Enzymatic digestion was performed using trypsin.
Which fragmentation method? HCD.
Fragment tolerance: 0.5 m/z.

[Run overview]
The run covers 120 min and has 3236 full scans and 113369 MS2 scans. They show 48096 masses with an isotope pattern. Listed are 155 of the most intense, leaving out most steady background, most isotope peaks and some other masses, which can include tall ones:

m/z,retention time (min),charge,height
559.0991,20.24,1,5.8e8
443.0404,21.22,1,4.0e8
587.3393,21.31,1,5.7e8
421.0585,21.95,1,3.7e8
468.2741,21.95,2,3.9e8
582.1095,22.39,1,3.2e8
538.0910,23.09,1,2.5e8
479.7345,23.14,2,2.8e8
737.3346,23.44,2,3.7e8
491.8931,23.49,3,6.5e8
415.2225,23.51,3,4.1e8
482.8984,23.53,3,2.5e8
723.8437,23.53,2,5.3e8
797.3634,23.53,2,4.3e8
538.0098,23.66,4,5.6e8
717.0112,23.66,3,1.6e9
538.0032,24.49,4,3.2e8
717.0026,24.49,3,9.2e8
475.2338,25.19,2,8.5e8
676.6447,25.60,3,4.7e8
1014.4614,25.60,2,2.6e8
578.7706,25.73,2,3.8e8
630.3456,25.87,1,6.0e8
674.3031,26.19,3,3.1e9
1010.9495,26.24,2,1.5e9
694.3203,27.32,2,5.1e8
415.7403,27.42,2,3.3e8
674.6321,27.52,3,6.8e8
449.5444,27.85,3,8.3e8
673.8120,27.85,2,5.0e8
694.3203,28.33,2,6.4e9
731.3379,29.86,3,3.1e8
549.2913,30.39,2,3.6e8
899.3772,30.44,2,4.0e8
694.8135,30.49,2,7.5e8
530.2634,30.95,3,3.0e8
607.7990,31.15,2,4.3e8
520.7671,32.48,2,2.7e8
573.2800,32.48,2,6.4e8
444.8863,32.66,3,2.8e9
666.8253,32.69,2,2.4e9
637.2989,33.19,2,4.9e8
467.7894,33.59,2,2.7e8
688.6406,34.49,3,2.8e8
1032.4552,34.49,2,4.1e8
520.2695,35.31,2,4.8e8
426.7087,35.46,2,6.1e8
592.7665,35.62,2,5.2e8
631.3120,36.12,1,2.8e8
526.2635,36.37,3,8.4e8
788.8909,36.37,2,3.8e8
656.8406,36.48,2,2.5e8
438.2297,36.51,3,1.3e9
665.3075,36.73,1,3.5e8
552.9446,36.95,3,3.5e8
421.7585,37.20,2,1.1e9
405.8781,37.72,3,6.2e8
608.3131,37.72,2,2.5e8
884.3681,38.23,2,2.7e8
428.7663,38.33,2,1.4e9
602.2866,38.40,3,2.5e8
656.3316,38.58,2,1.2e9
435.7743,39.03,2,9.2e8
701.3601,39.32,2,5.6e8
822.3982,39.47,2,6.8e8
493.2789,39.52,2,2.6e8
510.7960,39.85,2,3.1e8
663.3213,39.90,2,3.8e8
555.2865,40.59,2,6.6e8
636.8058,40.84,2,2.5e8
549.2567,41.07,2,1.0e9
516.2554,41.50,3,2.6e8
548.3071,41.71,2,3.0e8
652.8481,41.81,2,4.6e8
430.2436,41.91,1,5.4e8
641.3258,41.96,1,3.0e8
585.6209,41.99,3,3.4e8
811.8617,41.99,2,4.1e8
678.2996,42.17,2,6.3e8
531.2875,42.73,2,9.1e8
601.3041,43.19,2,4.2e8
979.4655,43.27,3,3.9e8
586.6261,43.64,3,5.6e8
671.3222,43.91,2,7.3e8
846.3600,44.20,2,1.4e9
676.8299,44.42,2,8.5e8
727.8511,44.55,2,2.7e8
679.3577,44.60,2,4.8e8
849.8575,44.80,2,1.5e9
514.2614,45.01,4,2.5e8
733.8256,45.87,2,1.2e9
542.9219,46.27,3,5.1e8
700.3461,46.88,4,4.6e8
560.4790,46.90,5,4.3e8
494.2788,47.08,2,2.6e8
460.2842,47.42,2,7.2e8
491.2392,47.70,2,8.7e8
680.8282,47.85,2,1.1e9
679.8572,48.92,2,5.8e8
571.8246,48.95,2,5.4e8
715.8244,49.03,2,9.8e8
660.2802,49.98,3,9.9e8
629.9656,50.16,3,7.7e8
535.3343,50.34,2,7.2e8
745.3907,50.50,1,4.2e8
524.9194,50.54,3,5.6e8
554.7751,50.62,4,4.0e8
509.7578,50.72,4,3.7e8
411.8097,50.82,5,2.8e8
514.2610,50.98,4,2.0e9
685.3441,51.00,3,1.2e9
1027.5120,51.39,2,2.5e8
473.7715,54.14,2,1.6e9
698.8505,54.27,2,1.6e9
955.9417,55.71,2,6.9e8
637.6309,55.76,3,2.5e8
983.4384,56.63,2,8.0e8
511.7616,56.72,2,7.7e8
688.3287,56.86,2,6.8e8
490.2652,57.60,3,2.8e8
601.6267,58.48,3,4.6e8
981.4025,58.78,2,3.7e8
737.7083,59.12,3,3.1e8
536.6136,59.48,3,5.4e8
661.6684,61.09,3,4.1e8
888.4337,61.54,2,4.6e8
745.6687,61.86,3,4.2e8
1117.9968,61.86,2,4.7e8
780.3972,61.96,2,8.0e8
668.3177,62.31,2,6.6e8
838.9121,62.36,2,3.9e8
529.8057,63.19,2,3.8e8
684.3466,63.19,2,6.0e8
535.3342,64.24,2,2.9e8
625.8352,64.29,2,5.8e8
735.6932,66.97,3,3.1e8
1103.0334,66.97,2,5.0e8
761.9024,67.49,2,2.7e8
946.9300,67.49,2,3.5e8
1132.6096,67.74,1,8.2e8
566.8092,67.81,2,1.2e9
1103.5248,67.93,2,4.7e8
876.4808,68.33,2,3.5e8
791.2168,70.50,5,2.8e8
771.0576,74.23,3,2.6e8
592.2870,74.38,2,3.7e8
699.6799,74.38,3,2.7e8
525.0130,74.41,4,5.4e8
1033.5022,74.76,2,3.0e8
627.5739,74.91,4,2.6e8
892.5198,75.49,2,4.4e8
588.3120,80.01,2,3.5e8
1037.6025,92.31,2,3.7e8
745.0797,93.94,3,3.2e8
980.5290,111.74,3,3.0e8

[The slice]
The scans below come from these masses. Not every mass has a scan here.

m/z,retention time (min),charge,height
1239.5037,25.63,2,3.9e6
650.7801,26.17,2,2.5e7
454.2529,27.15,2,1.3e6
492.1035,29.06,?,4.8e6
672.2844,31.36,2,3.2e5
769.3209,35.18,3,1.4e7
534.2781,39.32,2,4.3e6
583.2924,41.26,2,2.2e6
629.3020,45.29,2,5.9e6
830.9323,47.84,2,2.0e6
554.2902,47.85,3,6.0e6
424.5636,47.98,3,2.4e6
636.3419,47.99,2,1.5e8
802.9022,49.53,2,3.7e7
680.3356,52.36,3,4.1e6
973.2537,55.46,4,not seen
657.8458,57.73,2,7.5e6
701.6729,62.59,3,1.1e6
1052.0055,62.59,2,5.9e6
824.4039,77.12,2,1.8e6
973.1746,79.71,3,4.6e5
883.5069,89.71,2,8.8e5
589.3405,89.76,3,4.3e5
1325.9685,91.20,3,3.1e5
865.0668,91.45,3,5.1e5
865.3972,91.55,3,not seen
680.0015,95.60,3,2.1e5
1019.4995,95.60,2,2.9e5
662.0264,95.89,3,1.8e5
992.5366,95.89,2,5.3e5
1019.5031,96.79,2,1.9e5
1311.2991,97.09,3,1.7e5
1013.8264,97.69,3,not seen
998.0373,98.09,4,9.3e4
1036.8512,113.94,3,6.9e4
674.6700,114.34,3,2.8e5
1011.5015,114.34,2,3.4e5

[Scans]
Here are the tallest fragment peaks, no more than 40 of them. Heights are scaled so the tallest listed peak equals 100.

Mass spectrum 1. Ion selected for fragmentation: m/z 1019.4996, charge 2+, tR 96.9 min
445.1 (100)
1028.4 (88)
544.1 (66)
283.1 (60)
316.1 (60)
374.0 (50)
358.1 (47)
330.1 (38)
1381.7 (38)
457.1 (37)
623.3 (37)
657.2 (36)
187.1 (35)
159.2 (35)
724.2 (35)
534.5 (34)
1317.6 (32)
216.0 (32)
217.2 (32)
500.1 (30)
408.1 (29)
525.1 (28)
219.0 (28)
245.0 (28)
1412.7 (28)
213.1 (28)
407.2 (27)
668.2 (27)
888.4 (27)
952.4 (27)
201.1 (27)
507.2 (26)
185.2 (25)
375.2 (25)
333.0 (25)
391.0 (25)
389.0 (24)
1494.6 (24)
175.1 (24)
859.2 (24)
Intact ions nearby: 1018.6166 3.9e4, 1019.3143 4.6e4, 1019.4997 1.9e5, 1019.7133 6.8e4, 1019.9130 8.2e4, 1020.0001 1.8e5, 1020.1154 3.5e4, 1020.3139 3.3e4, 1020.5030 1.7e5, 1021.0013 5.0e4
Peak annotations: 407.2 y3+ +M(ox)IK, 623.3 y5+ +TD, 952.4 y8+ +DTI, 1381.7 y12+, 1494.6 y13+ +I, 187.1 b2+ +DA, 316.1 b3+ +E, 445.1 b4+ +E, 544.1 b5+ +V, 657.2 b6+ +I, 159.2 a2+
Best candidate: DAEEVISQTIDTITDM(ox)IK
Estimated confidence: 0.90

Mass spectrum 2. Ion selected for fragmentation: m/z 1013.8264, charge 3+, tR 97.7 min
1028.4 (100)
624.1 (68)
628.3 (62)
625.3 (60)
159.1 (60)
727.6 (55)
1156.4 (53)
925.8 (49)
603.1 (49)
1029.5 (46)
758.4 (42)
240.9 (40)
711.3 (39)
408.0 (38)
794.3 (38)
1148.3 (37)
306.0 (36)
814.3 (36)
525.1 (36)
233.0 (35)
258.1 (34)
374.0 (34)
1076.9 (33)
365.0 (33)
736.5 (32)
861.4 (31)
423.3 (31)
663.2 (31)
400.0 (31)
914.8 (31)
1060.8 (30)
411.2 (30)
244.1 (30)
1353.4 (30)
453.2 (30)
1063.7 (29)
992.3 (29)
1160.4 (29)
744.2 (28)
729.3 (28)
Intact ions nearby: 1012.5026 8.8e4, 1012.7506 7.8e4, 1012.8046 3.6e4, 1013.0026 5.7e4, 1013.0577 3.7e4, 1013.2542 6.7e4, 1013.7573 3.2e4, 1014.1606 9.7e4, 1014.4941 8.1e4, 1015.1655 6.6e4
Peak annotations: 408.0 y3+ +FNK, 624.1 y5+ +SE, 794.3 y7+ +AV, 1028.4 y9+ +SF, 628.3 b6+, 1156.4 b11+, 736.5 b14++ +EEG, 914.8 b17++ +VQE, 244.1 y2-NH3+, 729.3 a7+, 1029.5 y9+ M+1
Best candidate: (carb)-LLGGLMEADVNEEGVQEALSFAVSEFNK
Estimated confidence: 0.30

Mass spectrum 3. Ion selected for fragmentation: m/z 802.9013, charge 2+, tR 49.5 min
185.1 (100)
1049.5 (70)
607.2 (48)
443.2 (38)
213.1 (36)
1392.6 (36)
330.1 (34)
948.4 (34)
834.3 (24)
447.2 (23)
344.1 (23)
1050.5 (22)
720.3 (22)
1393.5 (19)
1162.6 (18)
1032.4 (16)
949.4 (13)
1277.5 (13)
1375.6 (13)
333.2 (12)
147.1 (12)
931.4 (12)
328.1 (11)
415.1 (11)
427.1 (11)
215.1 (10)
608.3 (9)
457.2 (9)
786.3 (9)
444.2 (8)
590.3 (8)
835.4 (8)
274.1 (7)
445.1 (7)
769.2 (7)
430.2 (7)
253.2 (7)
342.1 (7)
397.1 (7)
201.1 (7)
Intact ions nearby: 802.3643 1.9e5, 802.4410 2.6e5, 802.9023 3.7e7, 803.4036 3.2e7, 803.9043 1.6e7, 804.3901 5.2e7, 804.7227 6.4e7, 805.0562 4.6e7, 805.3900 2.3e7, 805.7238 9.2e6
Peak annotations: 147.1 y1+ +K, 333.2 y3+ +SV, 447.2 y4+ +N, 607.2 y5+ +C(cam), 720.3 y6+ +L, 834.3 y7+ +N, 948.4 y8+ +N, 1049.5 y9+ +T, 1162.6 y10+ +L, 1277.5 y11+ +D, 1392.6 y12+ +D, 213.1 b2+ +IV, 328.1 b3+ +D, 443.2 b4+ +D, 430.2 y4-NH3+, 590.3 y5-NH3+, 931.4 y8-NH3+, 1032.4 y9-NH3+, 1375.6 y12-NH3+, 185.1 a2+, 415.1 a4+, 444.2 b4+ M+1, 608.3 y5+ M+1, 835.4 y7+ M+1, 949.4 y8+ M+1, 1050.5 y9+ M+1, 1393.5 y12+ M+1
Best candidate: IVDDLTNNLC(cam)NSVK
Estimated confidence: 0.99

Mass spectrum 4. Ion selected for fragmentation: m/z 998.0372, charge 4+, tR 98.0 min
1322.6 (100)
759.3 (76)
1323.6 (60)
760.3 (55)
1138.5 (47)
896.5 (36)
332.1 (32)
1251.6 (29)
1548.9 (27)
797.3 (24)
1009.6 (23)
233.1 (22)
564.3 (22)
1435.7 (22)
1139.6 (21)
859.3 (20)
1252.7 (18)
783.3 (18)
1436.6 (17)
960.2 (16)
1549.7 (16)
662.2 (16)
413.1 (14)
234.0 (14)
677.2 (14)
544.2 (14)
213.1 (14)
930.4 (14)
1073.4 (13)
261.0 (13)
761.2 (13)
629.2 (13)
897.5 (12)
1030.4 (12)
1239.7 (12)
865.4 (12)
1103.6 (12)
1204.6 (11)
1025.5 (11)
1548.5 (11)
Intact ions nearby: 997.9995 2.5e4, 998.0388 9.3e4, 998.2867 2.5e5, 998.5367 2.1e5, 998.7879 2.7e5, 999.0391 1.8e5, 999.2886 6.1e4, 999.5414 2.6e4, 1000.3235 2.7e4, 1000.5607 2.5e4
Peak annotations: 662.2 y6+, 332.1 y6++, 759.3 y7+ +P, 1322.6 y12+, 1435.7 y13+ +L, 1548.9 y14+ +L, 1204.6 y22++, 1239.7 y23++ +A, 797.3 b7+, 896.5 b8+ +V, 1009.6 b9+ +L, 1138.5 b10+ +E, 1251.6 b11+ +L, 897.5 b8+ M+1, 1139.6 b10+ M+1, 1252.7 b11+ M+1, 1323.6 y12+ M+1, 1436.6 y13+ M+1, 1549.7 y14+ M+1
Best candidate: IKEVQAQVLELPYAGEELSMLVLLPDDHVPLSSVEK
Estimated confidence: 0.90

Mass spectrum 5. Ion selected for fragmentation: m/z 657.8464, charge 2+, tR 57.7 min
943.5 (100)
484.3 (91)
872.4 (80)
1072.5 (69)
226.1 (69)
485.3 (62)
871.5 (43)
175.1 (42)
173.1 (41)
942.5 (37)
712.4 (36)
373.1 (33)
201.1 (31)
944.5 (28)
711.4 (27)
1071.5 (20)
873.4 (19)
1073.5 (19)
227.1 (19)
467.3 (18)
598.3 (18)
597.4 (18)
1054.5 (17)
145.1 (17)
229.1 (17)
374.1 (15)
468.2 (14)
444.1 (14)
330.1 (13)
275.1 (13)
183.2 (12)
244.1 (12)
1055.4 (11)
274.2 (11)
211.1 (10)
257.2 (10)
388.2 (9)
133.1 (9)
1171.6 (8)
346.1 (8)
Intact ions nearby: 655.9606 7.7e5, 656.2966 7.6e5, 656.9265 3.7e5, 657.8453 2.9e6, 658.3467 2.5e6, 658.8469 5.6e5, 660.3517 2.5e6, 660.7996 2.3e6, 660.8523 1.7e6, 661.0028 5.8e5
Peak annotations: 175.1 y1+ +R, 274.2 y2+ +V, 484.3 y4+ +PI, 597.4 y5+ +L, 711.4 y6+ +N, 871.5 y7+ +C(cam), 942.5 y8+ +A, 1071.5 y9+ +E, 145.1 b1+ +(carb)-T, 244.1 b2+ +V, 373.1 b3+ +E, 444.1 b4+ +A, 257.2 y2-NH3+, 467.3 y4-NH3+, 1054.5 y9-NH3+, 226.1 b2-H2O+, 1055.4 y9-NH3+ M+1
Best candidate: (carb)-TVEAC(cam)NLPIVR
Estimated confidence: 0.90

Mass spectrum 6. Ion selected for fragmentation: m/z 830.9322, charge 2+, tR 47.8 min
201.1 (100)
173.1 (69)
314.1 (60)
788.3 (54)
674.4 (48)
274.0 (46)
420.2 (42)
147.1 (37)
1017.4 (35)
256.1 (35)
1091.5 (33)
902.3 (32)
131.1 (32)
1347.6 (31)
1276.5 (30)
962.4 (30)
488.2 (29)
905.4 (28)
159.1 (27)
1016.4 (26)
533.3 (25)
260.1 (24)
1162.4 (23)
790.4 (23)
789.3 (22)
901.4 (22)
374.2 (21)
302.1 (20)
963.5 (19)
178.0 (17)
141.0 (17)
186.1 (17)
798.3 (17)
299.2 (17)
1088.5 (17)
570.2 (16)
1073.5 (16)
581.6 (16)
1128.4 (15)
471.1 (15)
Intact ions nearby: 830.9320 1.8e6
Peak annotations: 147.1 y1+ +K, 260.1 y2+ +I, 420.2 y3+ +C(cam), 533.3 y4+ +I, 790.4 y6+ +KE, 905.4 y7+ +D, 962.4 y8+ +G, 1091.5 y9+ +E, 581.6 y10++ +A, 1276.5 y11+ +N, 1347.6 y12+ +A, 674.4 y12++, 201.1 b2+ +SL, 314.1 b3+ +L, 570.2 b6+ +ANA, 1128.4 b11+, 1073.5 y9-H2O+, 173.1 a2+, 963.5 y8+ M+1
Best candidate: SLLANAEGDKEIC(cam)IK
Estimated confidence: 0.99

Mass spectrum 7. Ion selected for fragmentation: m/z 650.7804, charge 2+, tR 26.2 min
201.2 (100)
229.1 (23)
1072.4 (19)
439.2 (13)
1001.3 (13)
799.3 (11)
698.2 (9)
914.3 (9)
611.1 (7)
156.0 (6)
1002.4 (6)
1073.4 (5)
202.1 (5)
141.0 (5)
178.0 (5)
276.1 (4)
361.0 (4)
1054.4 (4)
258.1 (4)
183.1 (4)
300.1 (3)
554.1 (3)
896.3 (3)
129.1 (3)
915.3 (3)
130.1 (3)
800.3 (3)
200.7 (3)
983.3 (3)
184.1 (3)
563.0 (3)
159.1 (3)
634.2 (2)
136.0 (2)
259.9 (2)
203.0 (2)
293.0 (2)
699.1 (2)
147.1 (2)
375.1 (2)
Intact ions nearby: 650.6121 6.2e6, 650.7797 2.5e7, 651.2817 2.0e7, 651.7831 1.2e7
Peak annotations: 147.1 y1+ +K, 276.1 y2+ +E, 439.2 y3+ +Y, 554.1 y4+ +D, 611.1 y5+ +G, 698.2 y6+ +S, 799.3 y7+ +T, 914.3 y8+ +D, 1001.3 y9+ +S, 1072.4 y10+ +A, 229.1 b2+ +DI, 300.1 b3+ +A, 129.1 y1-H2O+, 258.1 y2-H2O+, 896.3 y8-H2O+, 983.3 y9-H2O+, 1054.4 y10-H2O+, 201.2 a2+, 136.0 imm(Y), 699.1 y6+ M+1, 800.3 y7+ M+1, 915.3 y8+ M+1, 1002.4 y9+ M+1, 1073.4 y10+ M+1
Best candidate: DIASDTSGDYEK
Estimated confidence: 0.99

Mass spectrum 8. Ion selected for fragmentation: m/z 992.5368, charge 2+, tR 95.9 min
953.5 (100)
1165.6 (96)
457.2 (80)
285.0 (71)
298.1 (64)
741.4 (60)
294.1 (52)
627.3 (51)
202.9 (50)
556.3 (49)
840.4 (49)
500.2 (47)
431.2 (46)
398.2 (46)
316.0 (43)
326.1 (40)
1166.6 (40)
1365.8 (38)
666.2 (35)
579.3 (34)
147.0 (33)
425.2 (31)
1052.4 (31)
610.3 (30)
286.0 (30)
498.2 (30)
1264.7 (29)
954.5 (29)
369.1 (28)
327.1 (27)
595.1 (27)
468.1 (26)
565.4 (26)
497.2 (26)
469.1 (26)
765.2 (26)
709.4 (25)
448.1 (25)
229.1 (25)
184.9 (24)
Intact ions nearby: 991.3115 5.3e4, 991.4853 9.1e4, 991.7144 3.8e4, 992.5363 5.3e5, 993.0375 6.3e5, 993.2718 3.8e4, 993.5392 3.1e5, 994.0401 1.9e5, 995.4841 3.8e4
Peak annotations: 147.0 y1+ +K, 294.1 y2+ +F, 457.2 y3+ +Y, 556.3 y4+ +V, 627.3 y5+ +A, 741.4 y6+ +N, 840.4 y7+ +V, 953.5 y8+ +L, 1052.4 y9+ +V, 1165.6 y10+ +L, 1264.7 y11+ +V, 1365.8 y12+ +T, 202.9 b2+ +DS, 316.0 b3+ +L, 431.2 b4+ +D, 610.3 y5-NH3+, 184.9 b2-H2O+, 298.1 b3-H2O+, 500.2 b5-H2O+, 954.5 y8+ M+1, 1166.6 y10+ M+1
Best candidate: DSLDSTTVLVLVNAVYFK
Estimated confidence: 0.99

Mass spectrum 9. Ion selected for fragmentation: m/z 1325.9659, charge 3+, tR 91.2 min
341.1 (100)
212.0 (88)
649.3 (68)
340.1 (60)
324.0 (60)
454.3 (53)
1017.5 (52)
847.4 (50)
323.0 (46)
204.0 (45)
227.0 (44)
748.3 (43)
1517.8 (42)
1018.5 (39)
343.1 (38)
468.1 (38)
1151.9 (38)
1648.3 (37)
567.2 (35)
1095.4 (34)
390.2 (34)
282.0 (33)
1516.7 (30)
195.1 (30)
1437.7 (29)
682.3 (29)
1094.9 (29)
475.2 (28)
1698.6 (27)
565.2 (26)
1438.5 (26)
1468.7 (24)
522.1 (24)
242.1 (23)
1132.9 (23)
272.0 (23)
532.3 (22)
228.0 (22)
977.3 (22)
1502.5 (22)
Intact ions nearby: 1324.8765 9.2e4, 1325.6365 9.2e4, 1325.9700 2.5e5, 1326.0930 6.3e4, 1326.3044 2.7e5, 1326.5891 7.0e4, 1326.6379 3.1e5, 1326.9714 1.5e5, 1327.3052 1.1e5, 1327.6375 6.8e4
Peak annotations: no ion series assigned
Best candidate: none found

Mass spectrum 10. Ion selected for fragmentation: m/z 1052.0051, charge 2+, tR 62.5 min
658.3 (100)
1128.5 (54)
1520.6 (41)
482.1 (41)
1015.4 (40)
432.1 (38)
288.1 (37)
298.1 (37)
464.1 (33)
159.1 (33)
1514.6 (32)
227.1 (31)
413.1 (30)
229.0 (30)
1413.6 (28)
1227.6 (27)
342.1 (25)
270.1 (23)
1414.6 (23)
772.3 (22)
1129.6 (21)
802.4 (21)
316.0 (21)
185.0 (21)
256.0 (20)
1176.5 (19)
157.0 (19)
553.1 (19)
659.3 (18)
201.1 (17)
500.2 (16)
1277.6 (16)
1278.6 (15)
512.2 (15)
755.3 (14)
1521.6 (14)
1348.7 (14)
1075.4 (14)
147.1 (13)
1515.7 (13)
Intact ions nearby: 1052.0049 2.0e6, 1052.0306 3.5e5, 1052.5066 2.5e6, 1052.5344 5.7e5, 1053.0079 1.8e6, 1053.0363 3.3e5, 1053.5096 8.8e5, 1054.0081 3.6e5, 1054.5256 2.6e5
Peak annotations: 147.1 y1+ +K, 432.1 y3+ +WV, 658.3 y5+ +PE, 772.3 y6+ +N, 1015.4 y8+ +NE, 1128.5 y9+ +L, 1227.6 y10+ +V, 1413.6 y12+ +GE, 1514.6 y13+ +T, 316.0 b2+ +EW, 229.0 y2-NH3+, 755.3 y6-NH3+, 298.1 b2-H2O+, 500.2 b4-H2O+, 288.1 a2+, 159.1 imm(W), 659.3 y5+ M+1, 1129.6 y9+ M+1, 1414.6 y12+ M+1, 1515.7 y13+ M+1
Best candidate: EWTTATGEVLNENPEWVK
Estimated confidence: 0.99

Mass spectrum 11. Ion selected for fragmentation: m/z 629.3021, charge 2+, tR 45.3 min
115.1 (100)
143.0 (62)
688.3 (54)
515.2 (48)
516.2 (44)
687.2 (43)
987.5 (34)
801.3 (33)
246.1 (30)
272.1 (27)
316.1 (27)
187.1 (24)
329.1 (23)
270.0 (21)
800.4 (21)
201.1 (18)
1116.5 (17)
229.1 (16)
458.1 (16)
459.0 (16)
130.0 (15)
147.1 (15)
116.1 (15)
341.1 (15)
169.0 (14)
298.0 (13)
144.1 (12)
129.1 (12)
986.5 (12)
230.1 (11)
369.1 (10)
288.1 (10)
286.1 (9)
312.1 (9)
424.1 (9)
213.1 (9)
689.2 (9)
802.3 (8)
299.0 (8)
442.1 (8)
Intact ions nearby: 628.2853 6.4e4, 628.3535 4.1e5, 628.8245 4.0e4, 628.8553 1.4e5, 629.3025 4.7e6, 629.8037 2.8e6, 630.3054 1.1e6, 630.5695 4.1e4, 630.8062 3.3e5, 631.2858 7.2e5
Peak annotations: 147.1 y1+ +K, 246.1 y2+ +V, 515.2 y5+ +GPD, 687.2 y7+ +GD, 800.4 y8+ +L, 986.5 y10+ +GE, 143.0 b1+ +(carb)-V, 272.1 b2+ +E, 329.1 b3+ +G, 129.1 y1-H2O+, 130.0 y1-NH3+, 229.1 y2-NH3+, 312.1 b3-NH3+, 115.1 a1+, 458.1 b4+ or y4+
Best candidate: (carb)-VEGELGDGPDVK
Estimated confidence: 0.85

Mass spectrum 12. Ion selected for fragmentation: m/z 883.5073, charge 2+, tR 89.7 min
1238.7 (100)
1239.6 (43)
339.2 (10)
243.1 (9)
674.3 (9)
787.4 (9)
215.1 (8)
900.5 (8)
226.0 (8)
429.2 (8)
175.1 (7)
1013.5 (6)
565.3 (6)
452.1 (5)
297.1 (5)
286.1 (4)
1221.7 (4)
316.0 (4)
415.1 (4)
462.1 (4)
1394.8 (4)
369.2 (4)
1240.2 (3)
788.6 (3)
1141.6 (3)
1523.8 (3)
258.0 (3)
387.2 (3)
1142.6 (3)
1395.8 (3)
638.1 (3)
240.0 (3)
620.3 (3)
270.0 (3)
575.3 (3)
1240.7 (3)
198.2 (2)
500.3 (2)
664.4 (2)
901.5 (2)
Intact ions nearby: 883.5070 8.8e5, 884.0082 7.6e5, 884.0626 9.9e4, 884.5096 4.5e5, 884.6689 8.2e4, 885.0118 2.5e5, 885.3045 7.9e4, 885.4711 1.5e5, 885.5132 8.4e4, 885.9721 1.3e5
Peak annotations: 175.1 y1+ +R, 462.1 y4+ +TAD, 575.3 y5+ +L, 674.3 y6+ +V, 787.4 y7+ +I, 900.5 y8+ +L, 1013.5 y9+ +L, 1141.6 y10+ +Q, 1238.7 y11+ +P, 1394.8 y13+ +GV, 1523.8 y14+ +E, 243.1 b2+ +IE, 429.2 b4+ +EG, 1221.7 y11-NH3+, 226.0 b2-NH3+, 215.1 a2+, 500.3 a5+, 901.5 y8+ M+1, 1142.6 y10+ M+1, 1239.6 y11+ M+1, 1395.8 y13+ M+1
Best candidate: IEEGVPQLLIVLTADR
Estimated confidence: 0.99

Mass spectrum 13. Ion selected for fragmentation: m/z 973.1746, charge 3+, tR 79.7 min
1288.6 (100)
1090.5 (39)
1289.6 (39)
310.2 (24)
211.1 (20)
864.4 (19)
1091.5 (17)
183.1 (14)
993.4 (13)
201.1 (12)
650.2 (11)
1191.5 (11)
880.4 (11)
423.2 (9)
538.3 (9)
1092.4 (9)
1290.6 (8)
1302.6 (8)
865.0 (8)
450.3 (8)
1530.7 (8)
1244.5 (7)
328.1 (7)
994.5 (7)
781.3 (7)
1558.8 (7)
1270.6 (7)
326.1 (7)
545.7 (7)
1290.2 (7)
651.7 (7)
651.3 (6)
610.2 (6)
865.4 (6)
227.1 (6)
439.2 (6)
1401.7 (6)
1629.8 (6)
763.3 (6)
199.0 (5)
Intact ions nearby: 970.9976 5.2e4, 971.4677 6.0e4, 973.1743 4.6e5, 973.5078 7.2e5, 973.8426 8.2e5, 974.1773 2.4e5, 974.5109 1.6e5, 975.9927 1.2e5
Peak annotations: 450.3 y3+ +FQR, 650.2 y5+ +AE, 763.3 y6+ +I, 864.4 y7+ +T, 993.4 y8+ +E, 1090.5 y9+ +P, 545.7 y9++, 1191.5 y10+ +T, 1288.6 y11+ +P, 1558.8 y14+ +GNV, 865.0 y24+++, 1401.7 y26++ +IP, 326.1 b3+ +DIP, 439.2 b4+ +L, 538.3 b5+ +V, 1530.7 b15+, 1629.8 b16+ +V, 1270.6 y11-H2O+, 211.1 b2-H2O+, 201.1 a2+, 994.5 y8+ M+1, 1091.5 y9+ M+1, 1289.6 y11+ M+1
Best candidate: DIPLVLVSGNHDVGNVPTPETIAEFQR
Estimated confidence: 0.99

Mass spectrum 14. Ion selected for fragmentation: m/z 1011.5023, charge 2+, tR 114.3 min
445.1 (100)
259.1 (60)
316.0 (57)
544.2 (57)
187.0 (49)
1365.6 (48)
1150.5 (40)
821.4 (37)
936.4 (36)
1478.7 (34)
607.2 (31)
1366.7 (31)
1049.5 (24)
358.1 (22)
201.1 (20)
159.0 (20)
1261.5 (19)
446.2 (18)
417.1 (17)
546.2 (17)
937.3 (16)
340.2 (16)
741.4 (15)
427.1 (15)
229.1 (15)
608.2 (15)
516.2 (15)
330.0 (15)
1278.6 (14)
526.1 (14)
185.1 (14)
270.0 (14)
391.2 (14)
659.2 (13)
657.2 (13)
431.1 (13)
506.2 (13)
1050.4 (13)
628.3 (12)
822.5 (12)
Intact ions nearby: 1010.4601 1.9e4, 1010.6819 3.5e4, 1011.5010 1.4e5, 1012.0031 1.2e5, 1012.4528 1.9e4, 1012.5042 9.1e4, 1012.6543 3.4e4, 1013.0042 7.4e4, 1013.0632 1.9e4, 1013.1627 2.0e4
Compared with scan 1, the neutral mass is about 15.99 Da lighter. Recurring here: scan 1's b2+, b3+, b4+, b5+ and b6+. Moved by the same mass: scan 1's y3+ to 391.2, y5+ to 607.2, y8+ to 936.4, y12+ to 1365.6, y13+ to 1478.7.
Peak annotations: 391.2 y3+ +MIK, 506.2 y4+ +D, 607.2 y5+ +T, 821.4 y7+ +TI, 936.4 y8+ +D, 1049.5 y9+ +I, 1150.5 y10+ +T, 1278.6 y11+ +Q, 1365.6 y12+ +S, 1478.7 y13+ +I, 187.0 b2+ +DA, 316.0 b3+ +E, 445.1 b4+ +E, 544.2 b5+ +V, 657.2 b6+ +I, 1261.5 y11-NH3+, 427.1 b4-H2O+, 526.1 b5-H2O+, 159.0 a2+, 417.1 a4+, 516.2 a5+ or y9-H2O++, 446.2 b4+ M+1, 608.2 y5+ M+1, 822.5 y7+ M+1, 937.3 y8+ M+1, 1050.4 y9+ M+1, 1366.7 y12+ M+1
Best candidate: DAEEVISQTIDTITDMIK
Estimated confidence: 0.99

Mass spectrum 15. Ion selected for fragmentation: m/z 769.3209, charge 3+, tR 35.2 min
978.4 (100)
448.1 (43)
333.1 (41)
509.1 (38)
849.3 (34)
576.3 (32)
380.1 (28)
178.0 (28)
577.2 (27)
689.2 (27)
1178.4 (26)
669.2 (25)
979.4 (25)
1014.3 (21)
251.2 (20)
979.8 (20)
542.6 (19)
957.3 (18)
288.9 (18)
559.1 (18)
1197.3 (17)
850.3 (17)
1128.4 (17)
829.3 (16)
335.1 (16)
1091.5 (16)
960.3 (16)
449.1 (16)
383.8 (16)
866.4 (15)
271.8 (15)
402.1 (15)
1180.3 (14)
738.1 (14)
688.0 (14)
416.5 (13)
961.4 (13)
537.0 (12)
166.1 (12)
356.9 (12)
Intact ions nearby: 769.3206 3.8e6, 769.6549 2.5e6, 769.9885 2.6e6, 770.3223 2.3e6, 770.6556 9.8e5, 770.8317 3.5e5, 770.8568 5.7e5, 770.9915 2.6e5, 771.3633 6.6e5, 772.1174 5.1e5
Peak annotations: 333.1 y3+ +GEK, 448.1 y4+ +D, 576.3 y5+ +Q, 288.9 y5++, 689.2 y6+ +L, 849.3 y7+ +C(cam), 978.4 y8+ +E, 1091.5 y9+ +L, 1178.4 y10+ +S, 251.2 b2+ +IH, 380.1 b3+ +E, 509.1 b4+ +E, 669.2 b5+ +C(cam), 335.1 b5++, 829.3 b6+ +C(cam), 957.3 b7+ +Q, 1014.3 b8+ +G, 1128.4 b9+ +N, 559.1 y5-NH3+, 960.3 y8-H2O+, 449.1 y4+ M+1, 850.3 y7+ M+1, 979.4 y8+ M+1
Best candidate: IHEEC(cam)C(cam)QGNSLEC(cam)LQDGEK
Estimated confidence: 0.99

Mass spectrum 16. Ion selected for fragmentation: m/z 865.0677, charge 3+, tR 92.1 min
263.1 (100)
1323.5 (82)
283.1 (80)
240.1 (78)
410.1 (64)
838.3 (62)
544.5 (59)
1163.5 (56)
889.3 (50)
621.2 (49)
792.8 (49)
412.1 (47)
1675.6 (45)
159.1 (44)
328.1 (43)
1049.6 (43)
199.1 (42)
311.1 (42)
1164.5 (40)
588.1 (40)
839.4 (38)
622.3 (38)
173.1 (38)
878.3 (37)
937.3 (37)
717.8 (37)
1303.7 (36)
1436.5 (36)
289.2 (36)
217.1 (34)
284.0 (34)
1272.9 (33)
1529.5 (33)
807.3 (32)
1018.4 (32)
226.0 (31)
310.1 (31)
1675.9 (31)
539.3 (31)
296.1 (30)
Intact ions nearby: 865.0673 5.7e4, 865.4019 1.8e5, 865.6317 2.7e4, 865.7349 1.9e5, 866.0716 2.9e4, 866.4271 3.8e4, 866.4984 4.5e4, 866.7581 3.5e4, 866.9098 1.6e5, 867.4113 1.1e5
Peak annotations: 310.1 y2+ +YK, 199.1 y3++ +S, 621.2 y5+ +SH, 311.1 y5++, 807.3 y6+ +W, 1049.6 y8+ +EI, 1163.5 y9+ +N, 1323.5 y10+ +C(cam), 1436.5 y11+ +L, 1675.6 y14+ +PAA, 838.3 y14++, 889.3 y15++ +T, 937.3 y16++ +P, 263.1 b2+ +FD, 410.1 b3+ +F, 159.1 imm(W), 1164.5 y9+ M+1
Best candidate: FDFYFPTPAALC(cam)NEIWSHSYK
Estimated confidence: 0.99

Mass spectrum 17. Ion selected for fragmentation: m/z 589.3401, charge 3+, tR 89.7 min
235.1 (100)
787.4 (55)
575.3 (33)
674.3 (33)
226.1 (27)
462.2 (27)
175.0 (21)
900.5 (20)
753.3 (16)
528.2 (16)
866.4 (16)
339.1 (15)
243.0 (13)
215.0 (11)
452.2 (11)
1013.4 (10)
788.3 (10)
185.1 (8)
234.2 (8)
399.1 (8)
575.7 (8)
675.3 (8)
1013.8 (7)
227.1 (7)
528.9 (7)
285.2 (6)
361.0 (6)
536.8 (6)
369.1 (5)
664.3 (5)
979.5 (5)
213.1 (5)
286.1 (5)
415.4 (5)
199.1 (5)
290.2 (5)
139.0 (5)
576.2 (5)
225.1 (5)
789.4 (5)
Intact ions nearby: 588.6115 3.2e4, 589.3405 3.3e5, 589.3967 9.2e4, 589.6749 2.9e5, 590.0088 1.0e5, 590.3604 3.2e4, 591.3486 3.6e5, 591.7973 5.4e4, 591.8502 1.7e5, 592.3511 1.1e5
The same neutral mass as scan 12, in a different charge state and at about the same time. Recurring here: that scan's b2+, y1+, y4+, y5+, y6+, y7+, y8+ and y9+.
Peak annotations: 175.0 y1+ +R, 290.2 y2+ +D, 361.0 y3+ +A, 462.2 y4+ +T, 575.3 y5+ +L, 674.3 y6+ +V, 787.4 y7+ +I, 900.5 y8+ +L, 1013.4 y9+ +L, 243.0 b2+ +IE, 528.2 b5+ +EGV, 753.3 b7+ +PQ, 866.4 b8+ +L, 979.5 b9+ +L, 225.1 b2-H2O+, 226.1 b2-NH3+, 215.0 a2+ or b4++, 675.3 y6+ M+1, 788.3 y7+ M+1
Best candidate: IEEGVPQLLIVLTADR
Estimated confidence: 0.99

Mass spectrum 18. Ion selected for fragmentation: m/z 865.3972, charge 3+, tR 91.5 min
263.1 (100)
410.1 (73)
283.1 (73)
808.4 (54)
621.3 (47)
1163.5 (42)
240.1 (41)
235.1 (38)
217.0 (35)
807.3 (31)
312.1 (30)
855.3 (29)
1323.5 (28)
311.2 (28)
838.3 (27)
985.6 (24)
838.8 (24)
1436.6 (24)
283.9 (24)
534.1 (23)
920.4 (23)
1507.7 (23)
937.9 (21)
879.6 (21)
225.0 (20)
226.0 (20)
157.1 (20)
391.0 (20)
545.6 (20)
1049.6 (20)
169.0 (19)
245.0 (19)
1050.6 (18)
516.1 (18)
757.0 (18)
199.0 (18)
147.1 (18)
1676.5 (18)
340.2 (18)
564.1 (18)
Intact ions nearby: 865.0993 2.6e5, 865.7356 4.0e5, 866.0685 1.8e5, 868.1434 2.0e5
Peak annotations: 147.1 y1+ +K, 199.0 y3++ +SY, 534.1 y4+ +H, 621.3 y5+ +S, 311.2 y5++, 807.3 y6+ +W, 920.4 y7+ +I, 1049.6 y8+ +E, 1163.5 y9+ +N, 1323.5 y10+ +C(cam), 1436.6 y11+ +L, 1507.7 y12+ +A, 838.3 y14++ +PA, 937.9 y16++ +PT, 263.1 b2+ +FD, 410.1 b3+ +F, 245.0 b2-H2O+, 235.1 a2+
Best candidate: FDFYFPTPAALC(cam)NEIWSHSYK as its M+1 isotope
Estimated confidence: 0.30

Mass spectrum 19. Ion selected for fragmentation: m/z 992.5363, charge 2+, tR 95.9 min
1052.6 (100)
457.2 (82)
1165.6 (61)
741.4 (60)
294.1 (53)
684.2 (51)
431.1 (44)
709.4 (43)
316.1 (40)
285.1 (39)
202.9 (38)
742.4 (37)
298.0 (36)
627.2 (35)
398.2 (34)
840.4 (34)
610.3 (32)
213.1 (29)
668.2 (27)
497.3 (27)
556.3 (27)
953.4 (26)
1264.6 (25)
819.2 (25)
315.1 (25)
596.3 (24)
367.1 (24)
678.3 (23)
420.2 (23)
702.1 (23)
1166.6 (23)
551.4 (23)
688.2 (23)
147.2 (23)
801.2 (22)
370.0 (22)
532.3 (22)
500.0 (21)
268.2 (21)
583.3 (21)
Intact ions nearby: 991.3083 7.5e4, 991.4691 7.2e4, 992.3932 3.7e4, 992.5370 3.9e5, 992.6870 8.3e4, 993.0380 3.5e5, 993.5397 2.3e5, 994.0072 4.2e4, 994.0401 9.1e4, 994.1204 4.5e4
The same precursor as scan 8 and at about the same time. The peaks in common include scan 8's y4+, y5+, y6+, y7+, y8+, y9+, y10+ and y11+.
Peak annotations: 147.2 y1+ +K, 294.1 y2+ +F, 457.2 y3+ +Y, 556.3 y4+ +V, 627.2 y5+ +A, 741.4 y6+ +N, 840.4 y7+ +V, 953.4 y8+ +L, 1052.6 y9+ +V, 1165.6 y10+ +L, 583.3 y10++, 1264.6 y11+ +V, 202.9 b2+ +DS, 316.1 b3+ +L, 431.1 b4+ +D, 819.2 b8+, 298.0 b3-H2O+, 500.0 b5-H2O+, 702.1 b7-H2O+, 801.2 b8-H2O+, 742.4 y6+ M+1, 1166.6 y10+ M+1
Best candidate: DSLDSTTVLVLVNAVYFK
Estimated confidence: 0.99

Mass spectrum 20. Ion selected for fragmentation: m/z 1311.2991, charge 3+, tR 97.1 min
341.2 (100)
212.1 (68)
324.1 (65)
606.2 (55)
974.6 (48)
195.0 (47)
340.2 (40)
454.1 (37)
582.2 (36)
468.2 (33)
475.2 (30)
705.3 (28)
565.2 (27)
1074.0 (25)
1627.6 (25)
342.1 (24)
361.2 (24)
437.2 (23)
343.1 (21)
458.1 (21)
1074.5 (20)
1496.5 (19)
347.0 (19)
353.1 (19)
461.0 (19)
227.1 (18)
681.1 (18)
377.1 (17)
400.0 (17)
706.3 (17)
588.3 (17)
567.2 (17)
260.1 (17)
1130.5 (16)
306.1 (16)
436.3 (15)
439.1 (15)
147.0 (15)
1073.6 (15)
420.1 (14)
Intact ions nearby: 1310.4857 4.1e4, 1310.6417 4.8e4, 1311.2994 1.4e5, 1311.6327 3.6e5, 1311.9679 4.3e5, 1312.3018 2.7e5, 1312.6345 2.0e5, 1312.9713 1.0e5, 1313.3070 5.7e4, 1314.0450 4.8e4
Peak annotations: 147.0 y1+ +K, 260.1 y2+ +L, 361.2 y3+ +T, 475.2 y4+ +N, 606.2 y5+ +M, 705.3 y6+ +V, 353.1 y6++, 974.6 y9+ +GIV, 1074.0 y17++, 212.1 b2+ +NP, 341.2 b3+ +E, 454.1 b4+ +L, 582.2 b5+ +Q, 458.1 y4-NH3+, 588.3 y5-H2O+, 195.0 b2-NH3+, 324.1 b3-NH3+, 436.3 b4-H2O+, 437.2 b4-NH3+, 565.2 b5-NH3+, 1130.5 a11+ or y18++, 706.3 y6+ M+1
Best candidate: NPELQVDFGTGTGQGGDIPFRFWYC(cam)DGIVVMNTLK
Estimated confidence: 0.90

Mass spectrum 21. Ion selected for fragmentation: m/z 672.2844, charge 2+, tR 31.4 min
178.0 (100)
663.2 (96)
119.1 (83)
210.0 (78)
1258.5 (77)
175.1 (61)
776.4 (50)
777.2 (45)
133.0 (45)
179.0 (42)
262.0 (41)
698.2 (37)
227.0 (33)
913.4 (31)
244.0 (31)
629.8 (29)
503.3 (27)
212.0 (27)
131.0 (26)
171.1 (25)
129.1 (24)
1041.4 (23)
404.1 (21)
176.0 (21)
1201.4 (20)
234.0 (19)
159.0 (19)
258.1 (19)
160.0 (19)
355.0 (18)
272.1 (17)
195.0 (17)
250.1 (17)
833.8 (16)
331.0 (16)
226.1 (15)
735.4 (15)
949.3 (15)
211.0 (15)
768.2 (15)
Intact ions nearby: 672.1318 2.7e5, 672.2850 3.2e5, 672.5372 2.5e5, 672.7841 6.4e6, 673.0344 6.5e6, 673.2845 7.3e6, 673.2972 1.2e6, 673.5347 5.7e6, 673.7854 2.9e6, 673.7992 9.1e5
Peak annotations: 698.2 y6+, 159.0 b1+ +(carb)-D, 272.1 b2+ +I, 129.1 y1-H2O+, 258.1 y2-H2O+, 131.0 a1+, 244.0 a2+, 663.2 precursor-H2O++
Best candidate: (carb)-DIASDTSGDYEK
Estimated confidence: 0.30
Alternative assignments: RTC(cam)C(cam)C(cam)TTTAGR (prob. 0.15)
The fragments do not clearly separate these candidates.

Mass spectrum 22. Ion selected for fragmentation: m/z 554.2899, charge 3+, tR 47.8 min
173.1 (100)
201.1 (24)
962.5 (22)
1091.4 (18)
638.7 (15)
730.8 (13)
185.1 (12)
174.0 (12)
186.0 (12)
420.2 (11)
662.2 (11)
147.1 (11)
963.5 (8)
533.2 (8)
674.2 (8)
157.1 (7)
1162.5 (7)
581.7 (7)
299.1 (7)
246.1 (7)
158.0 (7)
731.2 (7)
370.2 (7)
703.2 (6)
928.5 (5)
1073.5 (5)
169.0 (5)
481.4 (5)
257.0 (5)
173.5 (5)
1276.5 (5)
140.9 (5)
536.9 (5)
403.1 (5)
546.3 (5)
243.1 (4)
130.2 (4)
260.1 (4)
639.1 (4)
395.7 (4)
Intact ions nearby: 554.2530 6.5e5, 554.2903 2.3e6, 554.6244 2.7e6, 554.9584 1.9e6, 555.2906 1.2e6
Same neutral mass as scan 6, in a different charge state and at about the same time. Recurring here: that scan's y2+, y3+, y4+, y8+, y9+, y10++, y11+ and y12++.
Peak annotations: 147.1 y1+ +K, 260.1 y2+ +I, 420.2 y3+ +C(cam), 533.2 y4+ +I, 662.2 y5+ +E, 395.7 y6++ +K, 962.5 y8+ +GD, 1091.4 y9+ +E, 546.3 y9++, 1162.5 y10+ +A, 581.7 y10++, 1276.5 y11+ +N, 638.7 y11++, 674.2 y12++ +A, 730.8 y13++ +L, 201.1 b2+ +SL, 243.1 y2-NH3+, 403.1 y3-NH3+, 1073.5 y9-H2O+, 173.1 a2+, 963.5 y8+ M+1
Best candidate: SLLANAEGDKEIC(cam)IK
Estimated confidence: 0.99

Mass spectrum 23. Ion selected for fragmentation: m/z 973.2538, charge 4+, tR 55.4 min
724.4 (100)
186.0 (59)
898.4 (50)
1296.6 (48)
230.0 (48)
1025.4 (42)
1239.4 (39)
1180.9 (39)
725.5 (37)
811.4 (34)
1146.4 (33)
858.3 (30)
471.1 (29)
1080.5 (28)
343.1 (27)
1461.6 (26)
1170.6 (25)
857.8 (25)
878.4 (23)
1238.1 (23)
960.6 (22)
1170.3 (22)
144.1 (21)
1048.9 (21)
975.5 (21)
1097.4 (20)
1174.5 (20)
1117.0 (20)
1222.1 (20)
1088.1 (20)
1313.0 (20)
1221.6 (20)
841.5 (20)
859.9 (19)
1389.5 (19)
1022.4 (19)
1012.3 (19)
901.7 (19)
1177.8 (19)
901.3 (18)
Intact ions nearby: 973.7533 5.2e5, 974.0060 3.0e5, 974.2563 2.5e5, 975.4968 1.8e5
Peak annotations: 343.1 y3+ +PAR, 471.1 y4+ +Q, 724.4 y7+ +PGV, 811.4 y8+ +S, 898.4 y9+ +S, 1012.3 y10+ +N, 1170.6 y12+ +GT, 1080.5 b10+, 858.3 b15++, 1174.5 b20++, 1296.6 b22++ +ED, 1389.5 b25++ +GAG, 1239.4 b21++ or b35+++, 725.5 y7+ M+1
Best candidate: ITGKPIKLTQVEHRIGFEWNEDGAGTNSSPGVQPAR
Estimated confidence: 0.90

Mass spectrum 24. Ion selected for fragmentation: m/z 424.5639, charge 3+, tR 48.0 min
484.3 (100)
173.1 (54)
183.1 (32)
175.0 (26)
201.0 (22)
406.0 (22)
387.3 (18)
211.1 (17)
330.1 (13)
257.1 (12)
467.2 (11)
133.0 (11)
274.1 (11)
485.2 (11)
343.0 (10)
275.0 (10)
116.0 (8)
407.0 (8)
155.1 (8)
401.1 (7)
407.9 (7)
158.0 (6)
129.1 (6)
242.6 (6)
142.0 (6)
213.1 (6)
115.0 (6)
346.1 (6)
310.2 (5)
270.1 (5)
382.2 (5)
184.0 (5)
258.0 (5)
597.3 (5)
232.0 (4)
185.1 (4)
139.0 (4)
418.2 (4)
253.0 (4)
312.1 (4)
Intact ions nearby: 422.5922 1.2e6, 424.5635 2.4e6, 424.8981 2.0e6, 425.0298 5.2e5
Relative to scan 5, the neutral mass is about 43.01 Da lighter. The peaks in common include scan 5's y1+, y2+, y4+ and y5+. Shifted by that mass: that scan's b2+ to 201.0, b3+ to 330.1, b4+ to 401.1.
Peak annotations: 175.0 y1+ +R, 274.1 y2+ +V, 387.3 y3+ +I, 484.3 y4+ +P, 242.6 y4++, 597.3 y5+ +L, 201.0 b2+ +TV, 330.1 b3+ +E, 401.1 b4+ +A, 158.0 y1-NH3+, 257.1 y2-NH3+, 467.2 y4-NH3+, 183.1 b2-H2O+, 312.1 b3-H2O+, 173.1 a2+, 485.2 y4+ M+1
Best candidate: TVEAC(cam)NLPIVR
Estimated confidence: 0.99

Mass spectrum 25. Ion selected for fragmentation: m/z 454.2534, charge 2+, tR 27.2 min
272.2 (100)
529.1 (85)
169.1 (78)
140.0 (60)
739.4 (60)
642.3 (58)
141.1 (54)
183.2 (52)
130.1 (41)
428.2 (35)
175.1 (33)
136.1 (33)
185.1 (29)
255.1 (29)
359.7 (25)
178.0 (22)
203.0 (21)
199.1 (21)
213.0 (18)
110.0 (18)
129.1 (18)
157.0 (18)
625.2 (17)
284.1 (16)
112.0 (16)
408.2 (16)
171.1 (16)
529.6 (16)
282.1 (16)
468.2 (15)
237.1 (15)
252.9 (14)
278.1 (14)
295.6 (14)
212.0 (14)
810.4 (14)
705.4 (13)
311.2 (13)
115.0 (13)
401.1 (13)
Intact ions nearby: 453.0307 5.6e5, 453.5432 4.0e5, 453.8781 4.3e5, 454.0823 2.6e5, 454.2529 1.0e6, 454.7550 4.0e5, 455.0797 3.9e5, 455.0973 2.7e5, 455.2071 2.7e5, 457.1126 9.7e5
Peak annotations: 175.1 y1+ +R, 272.2 y2+ +P, 401.1 y3+ +E, 529.1 y5+ +GA, 642.3 y6+ +L, 739.4 y7+ +P, 810.4 y8+ +A, 169.1 b2+ +PA, 157.0 y1-H2O+, 255.1 y2-NH3+, 705.4 a8+
Best candidate: PAPLGAEPR
Estimated confidence: 0.99

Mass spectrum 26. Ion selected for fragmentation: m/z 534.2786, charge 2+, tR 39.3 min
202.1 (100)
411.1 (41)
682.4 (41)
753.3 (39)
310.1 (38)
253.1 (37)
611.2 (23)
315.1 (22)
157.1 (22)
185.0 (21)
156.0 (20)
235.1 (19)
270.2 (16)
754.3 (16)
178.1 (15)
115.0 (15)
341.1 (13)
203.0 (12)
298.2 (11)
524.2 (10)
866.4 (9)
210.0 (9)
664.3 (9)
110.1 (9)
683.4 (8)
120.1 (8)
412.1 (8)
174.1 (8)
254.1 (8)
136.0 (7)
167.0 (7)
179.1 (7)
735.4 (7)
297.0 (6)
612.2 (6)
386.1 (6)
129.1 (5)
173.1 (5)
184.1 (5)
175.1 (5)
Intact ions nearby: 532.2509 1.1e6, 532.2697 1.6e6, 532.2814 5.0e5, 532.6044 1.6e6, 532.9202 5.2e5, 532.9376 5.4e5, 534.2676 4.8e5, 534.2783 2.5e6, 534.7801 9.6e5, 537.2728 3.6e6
Peak annotations: 156.0 y1+ +H, 253.1 y2+ +P, 310.1 y3+ +G, 411.1 y4+ +T, 524.2 y5+ +L, 611.2 y6+ +S, 682.4 y7+ +A, 753.3 y8+ +A, 866.4 y9+ +L, 202.1 b2+ +SN, 315.1 b3+ +L, 386.1 b4+ +A, 235.1 y2-H2O+, 664.3 y7-H2O+, 735.4 y8-H2O+, 184.1 b2-H2O+, 185.0 b2-NH3+, 297.0 b3-H2O+, 298.2 b3-NH3+, 174.1 a2+, 110.1 imm(H), 412.1 y4+ M+1, 612.2 y6+ M+1, 683.4 y7+ M+1, 754.3 y8+ M+1
Best candidate: SNLAASLTGPH
Estimated confidence: 0.99

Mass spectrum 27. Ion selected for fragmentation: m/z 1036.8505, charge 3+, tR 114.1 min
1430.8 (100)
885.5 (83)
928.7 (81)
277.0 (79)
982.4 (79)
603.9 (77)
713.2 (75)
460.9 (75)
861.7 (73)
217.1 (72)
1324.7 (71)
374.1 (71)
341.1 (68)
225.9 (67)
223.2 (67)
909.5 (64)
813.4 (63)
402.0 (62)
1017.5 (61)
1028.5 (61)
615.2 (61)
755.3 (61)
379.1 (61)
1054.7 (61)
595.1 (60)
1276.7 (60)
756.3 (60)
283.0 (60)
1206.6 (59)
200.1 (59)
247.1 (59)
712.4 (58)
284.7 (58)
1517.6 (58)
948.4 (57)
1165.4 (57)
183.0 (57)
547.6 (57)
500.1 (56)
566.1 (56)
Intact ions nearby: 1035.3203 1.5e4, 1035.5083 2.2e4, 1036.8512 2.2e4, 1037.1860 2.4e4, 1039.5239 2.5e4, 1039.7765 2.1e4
Peak annotations: no ion series assigned
Best candidate: no confident match

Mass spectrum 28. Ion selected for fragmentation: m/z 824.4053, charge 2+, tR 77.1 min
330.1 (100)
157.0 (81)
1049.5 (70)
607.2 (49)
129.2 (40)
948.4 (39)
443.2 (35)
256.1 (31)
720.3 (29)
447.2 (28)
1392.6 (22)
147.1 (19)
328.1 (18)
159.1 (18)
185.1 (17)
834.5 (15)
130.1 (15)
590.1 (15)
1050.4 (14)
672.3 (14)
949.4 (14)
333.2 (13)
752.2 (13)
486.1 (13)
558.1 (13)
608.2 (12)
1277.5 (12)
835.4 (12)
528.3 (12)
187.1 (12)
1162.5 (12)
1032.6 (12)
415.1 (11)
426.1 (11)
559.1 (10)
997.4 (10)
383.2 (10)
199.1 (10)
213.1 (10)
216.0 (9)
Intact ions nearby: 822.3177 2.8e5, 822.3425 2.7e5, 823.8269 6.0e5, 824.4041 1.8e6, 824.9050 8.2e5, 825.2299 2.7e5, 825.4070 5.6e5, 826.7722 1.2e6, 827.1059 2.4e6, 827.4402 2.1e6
Relative to scan 3, this peptide measures about 43.01 Da heavier. The peaks in common include that scan's y5+, y6+, y7+, y8+, y9+, y10+, y11+ and y12+. Moved by the same mass: scan 3's b2+ to 256.1, b4+ to 486.1.
Peak annotations: 147.1 y1+ +K, 333.2 y3+ +SV, 447.2 y4+ +N, 607.2 y5+ +C(cam), 720.3 y6+ +L, 834.5 y7+ +N, 948.4 y8+ +N, 1049.5 y9+ +T, 1162.5 y10+ +L, 1277.5 y11+ +D, 1392.6 y12+ +D, 157.0 b1+ +(carb)-I, 256.1 b2+ +V, 486.1 b4+ +DD, 590.1 y5-NH3+, 672.3 a6+, 129.2 a1+ or y1-H2O+, 608.2 y5+ M+1, 949.4 y8+ M+1, 1050.4 y9+ M+1
Best candidate: (carb)-IVDDLTNNLC(cam)NSVK
Estimated confidence: 0.80

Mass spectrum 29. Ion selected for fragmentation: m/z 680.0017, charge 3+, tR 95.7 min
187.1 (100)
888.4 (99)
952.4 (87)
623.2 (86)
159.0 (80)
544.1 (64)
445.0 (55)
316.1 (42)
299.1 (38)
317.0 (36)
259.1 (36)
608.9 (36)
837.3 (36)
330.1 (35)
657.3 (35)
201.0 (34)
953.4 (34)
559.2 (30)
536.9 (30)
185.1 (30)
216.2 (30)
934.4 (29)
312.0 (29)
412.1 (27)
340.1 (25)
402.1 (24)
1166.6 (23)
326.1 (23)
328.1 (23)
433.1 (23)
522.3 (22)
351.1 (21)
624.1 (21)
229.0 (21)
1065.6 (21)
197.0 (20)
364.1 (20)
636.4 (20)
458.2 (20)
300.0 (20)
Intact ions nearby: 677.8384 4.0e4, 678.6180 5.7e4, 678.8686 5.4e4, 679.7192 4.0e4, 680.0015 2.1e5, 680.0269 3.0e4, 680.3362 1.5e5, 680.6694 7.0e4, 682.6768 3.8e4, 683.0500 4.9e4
The same neutral mass as scan 1, at another charge. The peaks in common include that scan's b2+, b3+, b4+, b6+, y5+ and y8+.
Peak annotations: 522.3 y4+, 623.2 y5+ +T, 837.3 y7+ +TI, 952.4 y8+ +D, 1065.6 y9+ +I, 1166.6 y10+ +T, 187.1 b2+ +DA, 316.1 b3+ +E, 445.0 b4+ +E, 657.3 b6+ +VI, 934.4 y8-H2O+, 159.0 a2+, 544.1 b5+ or b10++, 624.1 y5+ M+1, 953.4 y8+ M+1
Best candidate: DAEEVISQTIDTITDM(ox)IK
Estimated confidence: 0.99

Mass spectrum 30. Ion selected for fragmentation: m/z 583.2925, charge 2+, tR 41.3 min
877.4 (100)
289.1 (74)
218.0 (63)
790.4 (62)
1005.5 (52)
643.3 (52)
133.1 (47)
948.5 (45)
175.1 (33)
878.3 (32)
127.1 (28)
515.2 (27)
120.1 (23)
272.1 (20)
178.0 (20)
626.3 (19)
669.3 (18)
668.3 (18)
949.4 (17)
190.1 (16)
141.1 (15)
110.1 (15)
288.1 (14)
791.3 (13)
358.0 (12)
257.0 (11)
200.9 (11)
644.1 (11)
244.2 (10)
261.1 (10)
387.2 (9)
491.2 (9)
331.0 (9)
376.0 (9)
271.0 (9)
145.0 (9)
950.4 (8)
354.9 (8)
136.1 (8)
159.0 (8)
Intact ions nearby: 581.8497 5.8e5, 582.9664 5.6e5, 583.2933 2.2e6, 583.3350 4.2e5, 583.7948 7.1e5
Peak annotations: 175.1 y1+ +R, 288.1 y2+ +I, 387.2 y3+ +V, 515.2 y4+ +Q, 643.3 y5+ +Q, 790.4 y6+ +F, 877.4 y7+ +S, 948.5 y8+ +A, 1005.5 y9+ +G, 218.0 b2+ +C(cam)G, 289.1 b3+ +A, 376.0 b4+ +S, 626.3 y5-NH3+, 200.9 b2-NH3+, 271.0 b3-H2O+, 358.0 b4-H2O+, 133.1 a1+, 190.1 a2+, 261.1 a3+, 120.1 imm(F), 791.3 y6+ M+1, 949.4 y8+ M+1
Best candidate: C(cam)GASFQQVIR
Estimated confidence: 0.99

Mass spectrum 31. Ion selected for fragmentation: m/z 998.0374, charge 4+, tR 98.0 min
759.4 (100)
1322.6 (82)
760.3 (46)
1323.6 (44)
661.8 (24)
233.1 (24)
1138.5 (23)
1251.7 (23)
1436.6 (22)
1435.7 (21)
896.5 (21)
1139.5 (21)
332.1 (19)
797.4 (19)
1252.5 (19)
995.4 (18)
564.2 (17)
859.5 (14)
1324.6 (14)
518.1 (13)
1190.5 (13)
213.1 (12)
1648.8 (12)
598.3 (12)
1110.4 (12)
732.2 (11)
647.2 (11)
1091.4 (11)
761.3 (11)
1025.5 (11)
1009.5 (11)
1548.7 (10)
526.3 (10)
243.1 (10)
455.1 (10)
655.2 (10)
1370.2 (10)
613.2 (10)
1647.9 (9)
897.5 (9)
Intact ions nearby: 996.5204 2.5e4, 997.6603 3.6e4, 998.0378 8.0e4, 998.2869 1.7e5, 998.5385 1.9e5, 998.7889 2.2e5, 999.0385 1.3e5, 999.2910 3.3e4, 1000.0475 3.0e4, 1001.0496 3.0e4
The same precursor as scan 4 and at about the same time. The peaks in common include that scan's b8+, b9+, b10+, b11+, y7+, y12+, y13+ and y14+.
Peak annotations: 759.4 y7+, 995.4 y9+ +HV, 1110.4 y10+ +D, 613.2 y11++ +D, 1322.6 y12+ +P, 661.8 y12++, 1435.7 y13+ +L, 1548.7 y14+ +L, 1647.9 y15+ +V, 598.3 b5+, 797.4 b7+ +AQ, 896.5 b8+ +V, 1009.5 b9+ +L, 1138.5 b10+ +E, 1251.7 b11+ +L, 760.3 y7+ M+1, 897.5 b8+ M+1, 1139.5 b10+ M+1, 1252.5 b11+ M+1, 1323.6 y12+ M+1, 1436.6 y13+ M+1
Best candidate: IKEVQAQVLELPYAGEELSMLVLLPDDHVPLSSVEK
Estimated confidence: 0.90

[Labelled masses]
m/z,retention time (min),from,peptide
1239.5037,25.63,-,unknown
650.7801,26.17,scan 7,DIASDTSGDYEK
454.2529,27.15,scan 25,PAPLGAEPR
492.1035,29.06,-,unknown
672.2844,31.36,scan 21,(carb)-DIASDTSGDYEK (only a guess)
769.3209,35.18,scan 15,IHEEC(cam)C(cam)QGNSLEC(cam)LQDGEK
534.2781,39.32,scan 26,SNLAASLTGPH
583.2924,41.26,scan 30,C(cam)GASFQQVIR
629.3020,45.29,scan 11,(carb)-VEGELGDGPDVK
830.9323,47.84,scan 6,SLLANAEGDKEIC(cam)IK
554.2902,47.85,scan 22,SLLANAEGDKEIC(cam)IK
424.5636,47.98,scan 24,TVEAC(cam)NLPIVR
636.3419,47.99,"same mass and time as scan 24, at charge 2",TVEAC(cam)NLPIVR
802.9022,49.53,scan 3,IVDDLTNNLC(cam)NSVK
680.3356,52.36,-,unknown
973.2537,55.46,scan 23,ITGKPIKLTQVEHRIGFEWNEDGAGTNSSPGVQPAR
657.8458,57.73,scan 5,(carb)-TVEAC(cam)NLPIVR
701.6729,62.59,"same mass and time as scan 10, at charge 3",EWTTATGEVLNENPEWVK
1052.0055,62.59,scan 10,EWTTATGEVLNENPEWVK
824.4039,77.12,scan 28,(carb)-IVDDLTNNLC(cam)NSVK (uncertain)
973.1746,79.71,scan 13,DIPLVLVSGNHDVGNVPTPETIAEFQR
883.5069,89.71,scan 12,IEEGVPQLLIVLTADR
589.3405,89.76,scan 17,IEEGVPQLLIVLTADR
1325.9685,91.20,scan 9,unknown
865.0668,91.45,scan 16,FDFYFPTPAALC(cam)NEIWSHSYK
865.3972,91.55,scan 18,FDFYFPTPAALC(cam)NEIWSHSYK as its M+1 isotope (only a guess)
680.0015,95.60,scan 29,DAEEVISQTIDTITDM(ox)IK
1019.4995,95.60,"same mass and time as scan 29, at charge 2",DAEEVISQTIDTITDM(ox)IK
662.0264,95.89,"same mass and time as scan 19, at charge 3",DSLDSTTVLVLVNAVYFK
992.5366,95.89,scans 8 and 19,DSLDSTTVLVLVNAVYFK
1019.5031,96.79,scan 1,DAEEVISQTIDTITDM(ox)IK
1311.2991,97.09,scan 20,NPELQVDFGTGTGQGGDIPFRFWYC(cam)DGIVVMNTLK
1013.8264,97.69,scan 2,(carb)-LLGGLMEADVNEEGVQEALSFAVSEFNK (only a guess)
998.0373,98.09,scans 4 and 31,IKEVQAQVLELPYAGEELSMLVLLPDDHVPLSSVEK
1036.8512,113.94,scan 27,unknown
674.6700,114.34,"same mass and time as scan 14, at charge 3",DAEEVISQTIDTITDMIK
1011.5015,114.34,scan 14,DAEEVISQTIDTITDMIK